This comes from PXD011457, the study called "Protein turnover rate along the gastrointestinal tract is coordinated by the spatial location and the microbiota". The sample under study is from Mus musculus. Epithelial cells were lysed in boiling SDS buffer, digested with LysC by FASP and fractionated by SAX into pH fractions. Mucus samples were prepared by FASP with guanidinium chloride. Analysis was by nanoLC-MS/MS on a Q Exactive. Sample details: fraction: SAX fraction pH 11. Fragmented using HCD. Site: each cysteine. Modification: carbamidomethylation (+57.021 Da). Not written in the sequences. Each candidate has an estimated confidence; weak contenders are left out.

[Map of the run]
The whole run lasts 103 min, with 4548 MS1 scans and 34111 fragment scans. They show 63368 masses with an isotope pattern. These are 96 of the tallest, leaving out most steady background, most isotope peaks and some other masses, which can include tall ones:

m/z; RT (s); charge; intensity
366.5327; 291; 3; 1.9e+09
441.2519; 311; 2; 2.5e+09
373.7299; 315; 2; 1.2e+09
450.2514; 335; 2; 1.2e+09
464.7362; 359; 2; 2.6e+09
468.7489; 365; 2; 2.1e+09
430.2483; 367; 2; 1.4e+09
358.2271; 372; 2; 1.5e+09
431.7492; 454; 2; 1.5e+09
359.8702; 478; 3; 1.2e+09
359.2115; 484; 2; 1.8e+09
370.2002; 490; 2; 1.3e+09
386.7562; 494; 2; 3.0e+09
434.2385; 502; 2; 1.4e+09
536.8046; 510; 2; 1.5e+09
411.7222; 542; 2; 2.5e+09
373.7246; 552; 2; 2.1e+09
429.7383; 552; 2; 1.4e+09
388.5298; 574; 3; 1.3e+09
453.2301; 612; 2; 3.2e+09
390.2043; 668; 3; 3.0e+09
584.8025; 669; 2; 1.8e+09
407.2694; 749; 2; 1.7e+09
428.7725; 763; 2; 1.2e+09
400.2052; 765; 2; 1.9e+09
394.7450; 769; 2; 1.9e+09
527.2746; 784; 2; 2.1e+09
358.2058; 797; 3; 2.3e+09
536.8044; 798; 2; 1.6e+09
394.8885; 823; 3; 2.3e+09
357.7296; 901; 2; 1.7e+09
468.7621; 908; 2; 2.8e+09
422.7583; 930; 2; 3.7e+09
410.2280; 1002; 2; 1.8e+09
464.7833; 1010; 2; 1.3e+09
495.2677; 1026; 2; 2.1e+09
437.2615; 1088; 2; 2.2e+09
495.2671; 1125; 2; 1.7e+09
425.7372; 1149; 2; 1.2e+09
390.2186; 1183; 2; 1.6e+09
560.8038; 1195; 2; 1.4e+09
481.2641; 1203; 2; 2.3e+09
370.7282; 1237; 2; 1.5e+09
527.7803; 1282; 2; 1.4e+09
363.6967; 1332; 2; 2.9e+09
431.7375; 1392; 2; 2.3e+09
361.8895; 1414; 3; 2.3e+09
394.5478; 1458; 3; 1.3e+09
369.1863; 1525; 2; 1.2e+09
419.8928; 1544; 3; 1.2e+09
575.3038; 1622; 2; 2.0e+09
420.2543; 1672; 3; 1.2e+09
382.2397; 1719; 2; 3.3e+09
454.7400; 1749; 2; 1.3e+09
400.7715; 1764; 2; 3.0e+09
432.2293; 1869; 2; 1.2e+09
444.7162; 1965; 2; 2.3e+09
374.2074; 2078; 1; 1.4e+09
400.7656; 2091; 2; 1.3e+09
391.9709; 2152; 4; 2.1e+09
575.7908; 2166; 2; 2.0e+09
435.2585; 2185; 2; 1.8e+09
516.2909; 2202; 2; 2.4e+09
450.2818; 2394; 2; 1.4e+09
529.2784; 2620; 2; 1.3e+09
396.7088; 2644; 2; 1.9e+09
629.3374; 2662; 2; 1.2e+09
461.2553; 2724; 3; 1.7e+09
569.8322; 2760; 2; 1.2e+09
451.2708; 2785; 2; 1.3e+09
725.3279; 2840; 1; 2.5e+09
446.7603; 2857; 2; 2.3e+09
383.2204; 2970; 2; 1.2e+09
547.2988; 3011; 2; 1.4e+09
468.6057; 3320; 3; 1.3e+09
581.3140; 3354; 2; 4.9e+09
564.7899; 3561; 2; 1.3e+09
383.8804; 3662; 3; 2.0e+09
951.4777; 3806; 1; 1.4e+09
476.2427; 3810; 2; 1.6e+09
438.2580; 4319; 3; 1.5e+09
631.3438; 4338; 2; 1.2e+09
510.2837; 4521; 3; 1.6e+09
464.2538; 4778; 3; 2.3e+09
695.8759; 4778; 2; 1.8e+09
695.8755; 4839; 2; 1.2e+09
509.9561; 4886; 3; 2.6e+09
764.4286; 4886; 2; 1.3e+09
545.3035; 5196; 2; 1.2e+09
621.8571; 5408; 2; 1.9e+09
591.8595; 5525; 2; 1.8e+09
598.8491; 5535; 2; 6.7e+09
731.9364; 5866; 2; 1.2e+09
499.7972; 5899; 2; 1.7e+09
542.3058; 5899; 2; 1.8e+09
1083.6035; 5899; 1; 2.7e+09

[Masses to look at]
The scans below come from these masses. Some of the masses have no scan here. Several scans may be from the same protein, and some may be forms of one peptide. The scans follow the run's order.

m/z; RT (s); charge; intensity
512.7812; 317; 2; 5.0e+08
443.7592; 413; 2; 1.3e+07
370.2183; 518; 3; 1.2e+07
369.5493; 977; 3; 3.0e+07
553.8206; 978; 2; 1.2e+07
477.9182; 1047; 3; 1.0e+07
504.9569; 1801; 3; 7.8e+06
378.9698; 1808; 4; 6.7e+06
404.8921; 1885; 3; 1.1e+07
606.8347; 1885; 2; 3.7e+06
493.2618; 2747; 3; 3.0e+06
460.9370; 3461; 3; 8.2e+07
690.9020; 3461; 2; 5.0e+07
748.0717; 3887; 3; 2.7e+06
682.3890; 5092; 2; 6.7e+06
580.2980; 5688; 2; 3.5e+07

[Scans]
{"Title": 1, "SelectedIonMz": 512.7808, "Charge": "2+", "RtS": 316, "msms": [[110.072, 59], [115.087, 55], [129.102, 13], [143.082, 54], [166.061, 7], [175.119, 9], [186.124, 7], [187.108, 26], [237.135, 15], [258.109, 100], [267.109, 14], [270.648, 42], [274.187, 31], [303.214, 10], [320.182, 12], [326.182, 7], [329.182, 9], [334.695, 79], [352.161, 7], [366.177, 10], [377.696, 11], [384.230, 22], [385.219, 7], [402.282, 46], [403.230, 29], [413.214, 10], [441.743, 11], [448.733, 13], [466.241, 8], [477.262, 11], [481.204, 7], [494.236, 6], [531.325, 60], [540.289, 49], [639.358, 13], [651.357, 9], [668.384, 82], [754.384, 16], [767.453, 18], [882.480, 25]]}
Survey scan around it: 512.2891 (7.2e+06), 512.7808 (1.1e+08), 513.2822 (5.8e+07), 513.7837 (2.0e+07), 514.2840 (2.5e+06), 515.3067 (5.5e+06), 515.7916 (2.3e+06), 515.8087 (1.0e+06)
Putative peptide: AADVHEVRK - 99%
Source protein: Pyruvate kinase PKM (Pkm, P52480)
Explained peaks:
303.21 → y2
402.28 → y3
531.33 → y4
668.38 → y5
334.70 → y5²⁺
767.45 → y6
384.23 → y6²⁺
882.48 → y7
441.74 → y7²⁺
477.26 → y8²⁺
143.08 → b2
258.11 → b3
494.24 → b5
129.10 → y1-H2O
651.36 → y5-NH3
326.18 → y5-NH3²⁺
115.09 → a2
466.24 → a5
237.14 → internal-VH
267.11 → internal-HE
352.16 → internal-DVH
366.18 → internal-VHE
385.22 → internal-EVR
481.20 → internal-DVHE
110.07 → imm H

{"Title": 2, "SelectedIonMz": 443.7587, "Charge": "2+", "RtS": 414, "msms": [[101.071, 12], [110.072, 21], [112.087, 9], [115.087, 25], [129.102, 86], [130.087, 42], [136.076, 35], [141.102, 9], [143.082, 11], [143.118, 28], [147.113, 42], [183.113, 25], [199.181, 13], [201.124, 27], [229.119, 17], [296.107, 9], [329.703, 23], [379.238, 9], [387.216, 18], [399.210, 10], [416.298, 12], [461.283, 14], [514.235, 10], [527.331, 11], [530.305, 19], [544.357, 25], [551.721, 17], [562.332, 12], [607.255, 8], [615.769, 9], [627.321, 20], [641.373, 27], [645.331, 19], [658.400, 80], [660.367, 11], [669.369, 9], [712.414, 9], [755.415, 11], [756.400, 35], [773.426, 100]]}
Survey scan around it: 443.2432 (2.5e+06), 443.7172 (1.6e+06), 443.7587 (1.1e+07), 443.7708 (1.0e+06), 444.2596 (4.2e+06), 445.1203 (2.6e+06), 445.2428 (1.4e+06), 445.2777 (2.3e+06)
Putative peptide: LDNQRLK - 99%
Source protein: Importin subunit alpha-3 (Kpna4, O35343)
Explained peaks:
147.11 → y1
416.30 → y3
544.36 → y4
658.40 → y5
329.70 → y5²⁺
773.43 → y6
387.22 → y6²⁺
229.12 → b2
627.32 → b5
129.10 → y1-H2O
130.09 → y1-NH3
527.33 → y4-NH3
641.37 → y5-NH3
755.42 → y6-H2O
756.40 → y6-NH3
201.12 → a2
399.21 → internal-NQR
514.24 → internal-DNQR
101.07 → imm Q
112.09 → imm R-NH3

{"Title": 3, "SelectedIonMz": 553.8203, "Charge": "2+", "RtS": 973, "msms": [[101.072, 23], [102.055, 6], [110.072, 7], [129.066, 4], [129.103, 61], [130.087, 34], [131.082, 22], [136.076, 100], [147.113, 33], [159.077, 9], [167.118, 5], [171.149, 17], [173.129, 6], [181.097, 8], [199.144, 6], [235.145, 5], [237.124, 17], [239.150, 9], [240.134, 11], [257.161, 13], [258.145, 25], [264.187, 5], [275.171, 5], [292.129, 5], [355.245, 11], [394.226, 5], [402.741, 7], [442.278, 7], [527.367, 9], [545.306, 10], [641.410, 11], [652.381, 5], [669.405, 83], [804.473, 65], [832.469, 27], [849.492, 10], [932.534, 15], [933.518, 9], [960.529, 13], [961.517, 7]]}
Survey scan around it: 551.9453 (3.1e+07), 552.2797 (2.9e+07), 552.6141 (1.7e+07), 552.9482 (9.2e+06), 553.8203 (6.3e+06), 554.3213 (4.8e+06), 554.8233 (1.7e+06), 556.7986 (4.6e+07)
Putative peptide: VVRSLNYQK - 99%
Source protein: Methylcrotonoyl-CoA carboxylase beta chain, mitochondrial (Mccc2, Q3ULD5)
Explained peaks:
147.11 → y1
275.17 → y2
199.14 → b2
355.25 → b3
442.28 → b4
669.41 → b6
832.47 → b7
960.53 → b8
129.10 → y1-H2O
130.09 → y1-NH3
257.16 → y2-H2O
258.15 → y2-NH3
652.38 → b6-NH3
171.15 → a2
641.41 → a6
804.47 → a7
932.53 → a8
545.31 → prec-NH3²⁺
292.13 → internal-YQ
101.07 → imm Q
136.08 → imm Y

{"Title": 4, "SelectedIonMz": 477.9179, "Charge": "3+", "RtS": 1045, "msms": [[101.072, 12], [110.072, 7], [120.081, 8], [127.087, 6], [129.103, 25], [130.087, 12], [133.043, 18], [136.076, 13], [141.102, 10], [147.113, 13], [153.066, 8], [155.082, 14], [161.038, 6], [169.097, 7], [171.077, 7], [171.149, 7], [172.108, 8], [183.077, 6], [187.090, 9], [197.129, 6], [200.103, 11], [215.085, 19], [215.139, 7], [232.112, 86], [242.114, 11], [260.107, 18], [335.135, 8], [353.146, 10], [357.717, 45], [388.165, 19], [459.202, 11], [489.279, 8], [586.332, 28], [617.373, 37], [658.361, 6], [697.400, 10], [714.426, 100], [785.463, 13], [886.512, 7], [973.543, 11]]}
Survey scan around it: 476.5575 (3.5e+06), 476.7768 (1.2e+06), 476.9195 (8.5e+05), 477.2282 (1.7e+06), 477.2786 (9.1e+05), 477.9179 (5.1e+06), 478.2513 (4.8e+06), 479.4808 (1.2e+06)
Putative peptide: CVQASTAPGGRLSK - 99%
Source protein: NADH dehydrogenase [ubiquinone] 1 alpha subcomplex assembly factor 8 (Ndufaf8, A2AMZ4)
Explained peaks:
147.11 → y1
617.37 → y6
714.43 → y7
357.72 → y7²⁺
785.46 → y8
886.51 → y9
973.54 → y10
260.11 → b2
388.17 → b3
459.20 → b4
129.10 → y1-H2O
130.09 → y1-NH3
697.40 → y7-NH3
133.04 → a1
232.11 → a2
127.09 → internal-PG-CO
141.10 → internal-AP-CO
155.08 → internal-PG
169.10 → internal-AP
172.11 → internal-QA-CO
200.10 → internal-QA
101.07 → imm Q

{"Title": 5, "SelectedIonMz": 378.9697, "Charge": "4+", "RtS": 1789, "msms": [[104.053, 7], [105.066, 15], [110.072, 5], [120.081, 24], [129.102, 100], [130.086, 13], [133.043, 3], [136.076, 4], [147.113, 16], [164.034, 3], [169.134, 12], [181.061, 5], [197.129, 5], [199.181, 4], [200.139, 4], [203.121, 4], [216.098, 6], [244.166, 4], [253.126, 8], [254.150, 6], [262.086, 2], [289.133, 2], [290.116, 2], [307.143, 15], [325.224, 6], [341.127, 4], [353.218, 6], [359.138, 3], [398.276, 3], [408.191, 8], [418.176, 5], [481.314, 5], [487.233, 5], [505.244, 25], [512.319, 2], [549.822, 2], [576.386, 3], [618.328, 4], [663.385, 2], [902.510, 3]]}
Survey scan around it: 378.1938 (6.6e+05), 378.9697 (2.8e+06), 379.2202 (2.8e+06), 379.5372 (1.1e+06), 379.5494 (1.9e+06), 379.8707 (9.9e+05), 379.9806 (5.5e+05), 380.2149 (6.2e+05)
Putative peptide: SQAKPVGVKIPTCK - 99%
Source protein: Activator of 90 kDa heat shock protein ATPase homolog 1 (Ahsa1, Q8BK64)
Explained peaks:
147.11 → y1
307.14 → y2
408.19 → y3
505.24 → y4
253.13 → y4²⁺
618.33 → y5
902.51 → y8
549.82 → y10²⁺
216.10 → b2
129.10 → y1-H2O
130.09 → y1-NH3
289.13 → y2-H2O
290.12 → y2-NH3
487.23 → y4-H2O
254.15 → internal-PVG
325.22 → internal-KPV
341.13 → internal-PTC-H2O
353.22 → internal-PVGV
359.14 → internal-PTC
398.28 → internal-GVKI
481.31 → internal-PVGVK
133.04 → imm C(cam)

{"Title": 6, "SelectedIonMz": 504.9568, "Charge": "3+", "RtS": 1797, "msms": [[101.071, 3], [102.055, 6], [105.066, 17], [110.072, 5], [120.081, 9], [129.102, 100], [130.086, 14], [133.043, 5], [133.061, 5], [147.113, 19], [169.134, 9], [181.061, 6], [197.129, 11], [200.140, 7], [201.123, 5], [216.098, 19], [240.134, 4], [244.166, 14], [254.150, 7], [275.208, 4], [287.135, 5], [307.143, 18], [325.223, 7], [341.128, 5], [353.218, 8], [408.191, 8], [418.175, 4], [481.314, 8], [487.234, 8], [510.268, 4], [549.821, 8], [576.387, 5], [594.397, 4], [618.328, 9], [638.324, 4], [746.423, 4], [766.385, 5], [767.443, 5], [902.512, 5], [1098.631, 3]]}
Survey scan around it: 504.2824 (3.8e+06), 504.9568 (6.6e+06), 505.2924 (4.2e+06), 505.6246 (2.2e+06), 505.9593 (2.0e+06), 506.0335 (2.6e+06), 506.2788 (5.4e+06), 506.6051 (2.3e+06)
The same neutral mass as scan 5, at another charge and at about the same time. Shared peaks include scan 5's b2, y1, y2, y3, y5, y8 and y10²⁺.
Putative peptide: SQAKPVGVKIPTCK - 99%
Source protein: Activator of 90 kDa heat shock protein ATPase homolog 1 (Ahsa1, Q8BK64)
Explained peaks:
147.11 → y1
307.14 → y2
408.19 → y3
618.33 → y5
746.42 → y6
902.51 → y8
1098.63 → y10
549.82 → y10²⁺
216.10 → b2
287.14 → b3
767.44 → b8
129.10 → y1-H2O
130.09 → y1-NH3
487.23 → y4-H2O
254.15 → internal-PVG
325.22 → internal-KPV
353.22 → internal-PVGV
481.31 → internal-PVGVK
594.40 → internal-PVGVKI
101.07 → imm Q
133.04 → imm C(cam)

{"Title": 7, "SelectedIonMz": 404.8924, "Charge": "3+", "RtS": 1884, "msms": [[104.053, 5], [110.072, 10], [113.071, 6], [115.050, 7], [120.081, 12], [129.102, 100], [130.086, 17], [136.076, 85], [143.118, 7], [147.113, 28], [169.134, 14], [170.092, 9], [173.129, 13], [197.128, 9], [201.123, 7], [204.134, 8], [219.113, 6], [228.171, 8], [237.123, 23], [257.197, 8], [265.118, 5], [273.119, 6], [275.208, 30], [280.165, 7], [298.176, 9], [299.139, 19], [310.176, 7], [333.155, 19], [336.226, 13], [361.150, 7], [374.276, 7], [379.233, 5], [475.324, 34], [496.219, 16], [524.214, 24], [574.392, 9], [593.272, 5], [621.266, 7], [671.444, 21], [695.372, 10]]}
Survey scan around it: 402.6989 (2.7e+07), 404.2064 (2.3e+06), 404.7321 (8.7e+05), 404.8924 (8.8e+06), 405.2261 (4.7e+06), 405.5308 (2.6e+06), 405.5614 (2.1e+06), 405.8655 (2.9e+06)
Putative peptide: GGTYYPVTVKK - 99%
Source protein: Methylcrotonoyl-CoA carboxylase beta chain, mitochondrial (Mccc2, Q3ULD5)
Explained peaks:
147.11 → y1
275.21 → y2
374.28 → y3
475.32 → y4
574.39 → y5
671.44 → y6
336.23 → y6²⁺
115.05 → b2
129.10 → y1-H2O
130.09 → y1-NH3
257.20 → y2-H2O
361.15 → b4-H2O
524.21 → b5-H2O
621.27 → b6-H2O
169.13 → internal-PV-CO
173.13 → internal-VT-CO
197.13 → internal-PV
201.12 → internal-VT
228.17 → internal-VK
237.12 → internal-TY-CO
265.12 → internal-TY
280.17 → internal-PVT-H2O
298.18 → internal-PVT
136.08 → imm Y

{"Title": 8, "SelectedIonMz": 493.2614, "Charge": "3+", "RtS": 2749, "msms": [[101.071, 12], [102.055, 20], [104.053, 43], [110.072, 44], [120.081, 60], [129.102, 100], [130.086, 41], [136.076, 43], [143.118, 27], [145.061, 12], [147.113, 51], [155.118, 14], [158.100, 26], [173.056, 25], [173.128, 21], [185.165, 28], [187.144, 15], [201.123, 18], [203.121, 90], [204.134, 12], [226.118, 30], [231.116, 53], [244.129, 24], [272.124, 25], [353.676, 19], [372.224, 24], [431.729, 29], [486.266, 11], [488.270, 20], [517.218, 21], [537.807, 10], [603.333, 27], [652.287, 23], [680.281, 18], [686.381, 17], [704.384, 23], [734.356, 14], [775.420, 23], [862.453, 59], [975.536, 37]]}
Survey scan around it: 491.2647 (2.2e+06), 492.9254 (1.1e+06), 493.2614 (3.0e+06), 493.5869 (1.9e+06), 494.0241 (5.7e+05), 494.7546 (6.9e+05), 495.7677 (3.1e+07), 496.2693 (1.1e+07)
Putative peptide: DGVMVLSATHRYK as its M+1 isotope - 99%
Source protein: 5'-AMP-activated protein kinase subunit beta-1 (Prkab1, Q9R078)
Explained peaks:
147.11 → y1
603.33 → y4
704.38 → y5
775.42 → y6
862.45 → y7
431.73 → y7²⁺
975.54 → y8
488.27 → y8²⁺
537.81 → y9²⁺
173.06 → b2
272.12 → b3
129.10 → y1-H2O
130.09 → y1-NH3
145.06 → a2
244.13 → a3
173.13 → internal-LS-CO
201.12 → internal-LS
203.12 → internal-VM-CO
231.12 → internal-VM
104.05 → imm M
110.07 → imm H
136.08 → imm Y

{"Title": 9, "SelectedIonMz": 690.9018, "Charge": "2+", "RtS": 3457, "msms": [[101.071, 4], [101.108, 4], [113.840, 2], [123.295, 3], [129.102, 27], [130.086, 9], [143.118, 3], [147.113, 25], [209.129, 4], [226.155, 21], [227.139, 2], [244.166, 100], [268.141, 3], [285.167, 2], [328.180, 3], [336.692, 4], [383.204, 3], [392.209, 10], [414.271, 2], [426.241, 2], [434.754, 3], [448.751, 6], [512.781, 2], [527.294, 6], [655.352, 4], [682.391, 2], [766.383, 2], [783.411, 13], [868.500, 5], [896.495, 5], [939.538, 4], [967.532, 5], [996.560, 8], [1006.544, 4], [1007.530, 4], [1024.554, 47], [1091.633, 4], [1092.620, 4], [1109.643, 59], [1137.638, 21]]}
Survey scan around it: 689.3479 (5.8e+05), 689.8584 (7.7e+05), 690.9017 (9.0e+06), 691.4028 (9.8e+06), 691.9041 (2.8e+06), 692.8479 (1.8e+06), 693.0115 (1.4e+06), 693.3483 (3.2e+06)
Putative peptide: QRLEQQLAGIPK - 99%
Source protein: ATP-binding cassette sub-family D member 1 (Abcd1, P48410)
Explained peaks:
147.11 → y1
244.17 → y2
414.27 → y4
285.17 → b2
527.29 → b4
655.35 → b5
783.41 → b6
392.21 → b6²⁺
896.50 → b7
448.75 → b7²⁺
967.53 → b8
1024.55 → b9
512.78 → b9²⁺
1137.64 → b10
129.10 → y1-H2O
130.09 → y1-NH3
226.16 → y2-H2O
227.14 → y2-NH3
268.14 → b2-NH3
766.38 → b6-NH3
383.20 → b6-H2O²⁺
1006.54 → b9-H2O
1007.53 → b9-NH3
101.07 → a1
868.50 → a7
939.54 → a8
996.56 → a9
1109.64 → a10
682.39 → prec-NH3²⁺
101.11 → imm K

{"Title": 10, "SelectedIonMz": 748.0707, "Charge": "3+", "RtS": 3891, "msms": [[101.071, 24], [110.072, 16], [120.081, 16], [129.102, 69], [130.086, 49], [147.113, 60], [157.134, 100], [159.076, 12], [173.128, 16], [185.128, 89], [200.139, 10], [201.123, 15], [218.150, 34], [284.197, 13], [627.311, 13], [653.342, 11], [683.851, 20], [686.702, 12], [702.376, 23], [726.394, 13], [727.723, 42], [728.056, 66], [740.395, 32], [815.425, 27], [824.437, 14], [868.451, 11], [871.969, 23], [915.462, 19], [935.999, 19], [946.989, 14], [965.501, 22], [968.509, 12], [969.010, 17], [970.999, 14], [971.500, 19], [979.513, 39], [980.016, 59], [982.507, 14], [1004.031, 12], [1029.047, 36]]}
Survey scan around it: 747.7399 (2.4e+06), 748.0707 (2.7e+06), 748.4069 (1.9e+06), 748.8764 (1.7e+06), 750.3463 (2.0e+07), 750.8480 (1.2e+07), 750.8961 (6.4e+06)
Putative peptide: ALVSQLHERAQYVRLGGSEK as its M+1 isotope - 90%
Source protein: Methylcrotonoyl-CoA carboxylase beta chain, mitochondrial (Mccc2, Q3ULD5)
Explained peaks:
147.11 → y1
815.43 → y14²⁺
871.97 → y15²⁺
936.00 → y16²⁺
979.51 → y17²⁺
653.34 → y17³⁺
1029.05 → y18²⁺
185.13 → b2
284.20 → b3
129.10 → y1-H2O
130.09 → y1-NH3
971.00 → y17-NH3²⁺
157.13 → a2
101.07 → imm Q
110.07 → imm H
971.50 → y17-NH3²⁺ 13C
980.02 → y17²⁺ 13C

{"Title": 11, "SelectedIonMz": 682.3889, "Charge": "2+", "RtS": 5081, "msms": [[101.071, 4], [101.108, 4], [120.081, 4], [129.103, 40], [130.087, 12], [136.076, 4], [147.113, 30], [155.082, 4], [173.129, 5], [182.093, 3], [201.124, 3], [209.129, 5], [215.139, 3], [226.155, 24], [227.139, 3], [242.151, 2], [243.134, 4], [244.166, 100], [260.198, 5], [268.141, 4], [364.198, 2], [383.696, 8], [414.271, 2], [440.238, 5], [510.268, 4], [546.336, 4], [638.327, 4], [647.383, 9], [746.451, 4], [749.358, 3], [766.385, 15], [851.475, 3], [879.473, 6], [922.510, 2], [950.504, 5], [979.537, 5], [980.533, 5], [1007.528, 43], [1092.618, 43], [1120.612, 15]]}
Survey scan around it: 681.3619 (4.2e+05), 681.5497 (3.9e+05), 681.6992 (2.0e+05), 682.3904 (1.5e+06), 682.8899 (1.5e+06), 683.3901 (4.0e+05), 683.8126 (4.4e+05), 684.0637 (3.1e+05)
Relative to scan 9, this peptide measures about 17.03 Da lighter. The peaks in common include scan 9's y1, y2 and y4. Moved by the same mass, divided by the ion's charge: that scan's b2 to 268.14, b4 to 510.27, b5 to 638.33, b6 to 766.39, b6²⁺ to 383.70.
Putative peptide: [Gln->pyro-Glu]-QRLEQQLAGIPK - 99%
Source protein: ATP-binding cassette sub-family D member 1 (Abcd1, P48410)
Explained peaks:
147.11 → y1
244.17 → y2
414.27 → y4
268.14 → b2
510.27 → b4
638.33 → b5
766.39 → b6
383.70 → b6²⁺
879.47 → b7
440.24 → b7²⁺
950.50 → b8
1007.53 → b9
1120.61 → b10
129.10 → y1-H2O
130.09 → y1-NH3
226.16 → y2-H2O
227.14 → y2-NH3
364.20 → b3-NH3
749.36 → b6-NH3
851.48 → a7
922.51 → a8
979.54 → a9
1092.62 → a10
215.14 → internal-LE-CO
242.15 → internal-QL
243.13 → internal-LE
101.07 → imm Q
101.11 → imm K
980.53 → a9 13C

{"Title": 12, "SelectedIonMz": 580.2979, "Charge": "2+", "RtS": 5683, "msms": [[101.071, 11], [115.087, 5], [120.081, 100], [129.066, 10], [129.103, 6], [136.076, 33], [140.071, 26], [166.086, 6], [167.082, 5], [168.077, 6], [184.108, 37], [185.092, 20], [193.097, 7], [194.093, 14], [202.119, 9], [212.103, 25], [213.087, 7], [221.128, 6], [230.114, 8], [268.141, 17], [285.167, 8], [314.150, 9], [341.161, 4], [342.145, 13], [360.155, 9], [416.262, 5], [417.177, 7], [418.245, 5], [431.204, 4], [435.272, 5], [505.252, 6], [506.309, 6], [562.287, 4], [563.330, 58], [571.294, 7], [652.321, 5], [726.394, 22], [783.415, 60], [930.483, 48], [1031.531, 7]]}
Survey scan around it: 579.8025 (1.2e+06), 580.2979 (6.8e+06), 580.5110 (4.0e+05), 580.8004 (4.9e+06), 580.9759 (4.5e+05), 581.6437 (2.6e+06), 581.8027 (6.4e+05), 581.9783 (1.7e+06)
Putative peptide: QTFGYGARLF - 99%
Source protein: Activator of 90 kDa heat shock protein ATPase homolog 1 (Ahsa1, Q8BK64)
Explained peaks:
166.09 → y1
435.27 → y3
506.31 → y4
563.33 → y5
726.39 → y6
783.42 → y7
930.48 → y8
1031.53 → y9
230.11 → b2
418.25 → y3-NH3
212.10 → b2-H2O
213.09 → b2-NH3
360.16 → b3-NH3
417.18 → b4-NH3
101.07 → a1
202.12 → a2
571.29 → prec-H2O²⁺
129.07 → internal-GA
285.17 → internal-GAR
120.08 → imm F
136.08 → imm Y

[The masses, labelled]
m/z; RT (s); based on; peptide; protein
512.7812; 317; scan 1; AADVHEVRK; Pkm
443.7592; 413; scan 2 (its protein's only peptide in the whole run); LDNQRLK; Kpna4 (rests on one peptide)
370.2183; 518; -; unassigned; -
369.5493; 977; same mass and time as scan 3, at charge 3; VVRSLNYQK; Mccc2
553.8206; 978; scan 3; VVRSLNYQK; Mccc2
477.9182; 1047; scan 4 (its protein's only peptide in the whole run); CVQASTAPGGRLSK; Ndufaf8 (rests on one peptide)
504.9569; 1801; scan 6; SQAKPVGVKIPTCK; Ahsa1
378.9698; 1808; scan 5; SQAKPVGVKIPTCK; Ahsa1
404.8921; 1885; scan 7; GGTYYPVTVKK; Mccc2
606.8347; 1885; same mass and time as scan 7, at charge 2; GGTYYPVTVKK; Mccc2
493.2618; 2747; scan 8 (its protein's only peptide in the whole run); DGVMVLSATHRYK as its M+1 isotope; Prkab1 (rests on one peptide)
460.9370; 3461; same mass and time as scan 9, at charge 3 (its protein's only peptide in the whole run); QRLEQQLAGIPK; Abcd1 (rests on one peptide)
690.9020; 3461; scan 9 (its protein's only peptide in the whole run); QRLEQQLAGIPK; Abcd1 (rests on one peptide)
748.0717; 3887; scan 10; ALVSQLHERAQYVRLGGSEK as its M+1 isotope; Mccc2
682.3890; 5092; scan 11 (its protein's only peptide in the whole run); [Gln->pyro-Glu]-QRLEQQLAGIPK; Abcd1 (rests on one peptide)
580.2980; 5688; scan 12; QTFGYGARLF; Ahsa1

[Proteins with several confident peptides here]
- Scans 3, 7 and 10: 3 peptides of Methylcrotonoyl-CoA carboxylase beta chain, mitochondrial (Mccc2, Q3ULD5). These scans cover residues 51-70, 142-152 and 290-298 of its 563 residues.
- Scans 5, 6 and 12: 2 peptides of Activator of 90 kDa heat shock protein ATPase homolog 1 (Ahsa1, Q8BK64). These scans cover residues 195-208 and 329-338 of its 338 residues.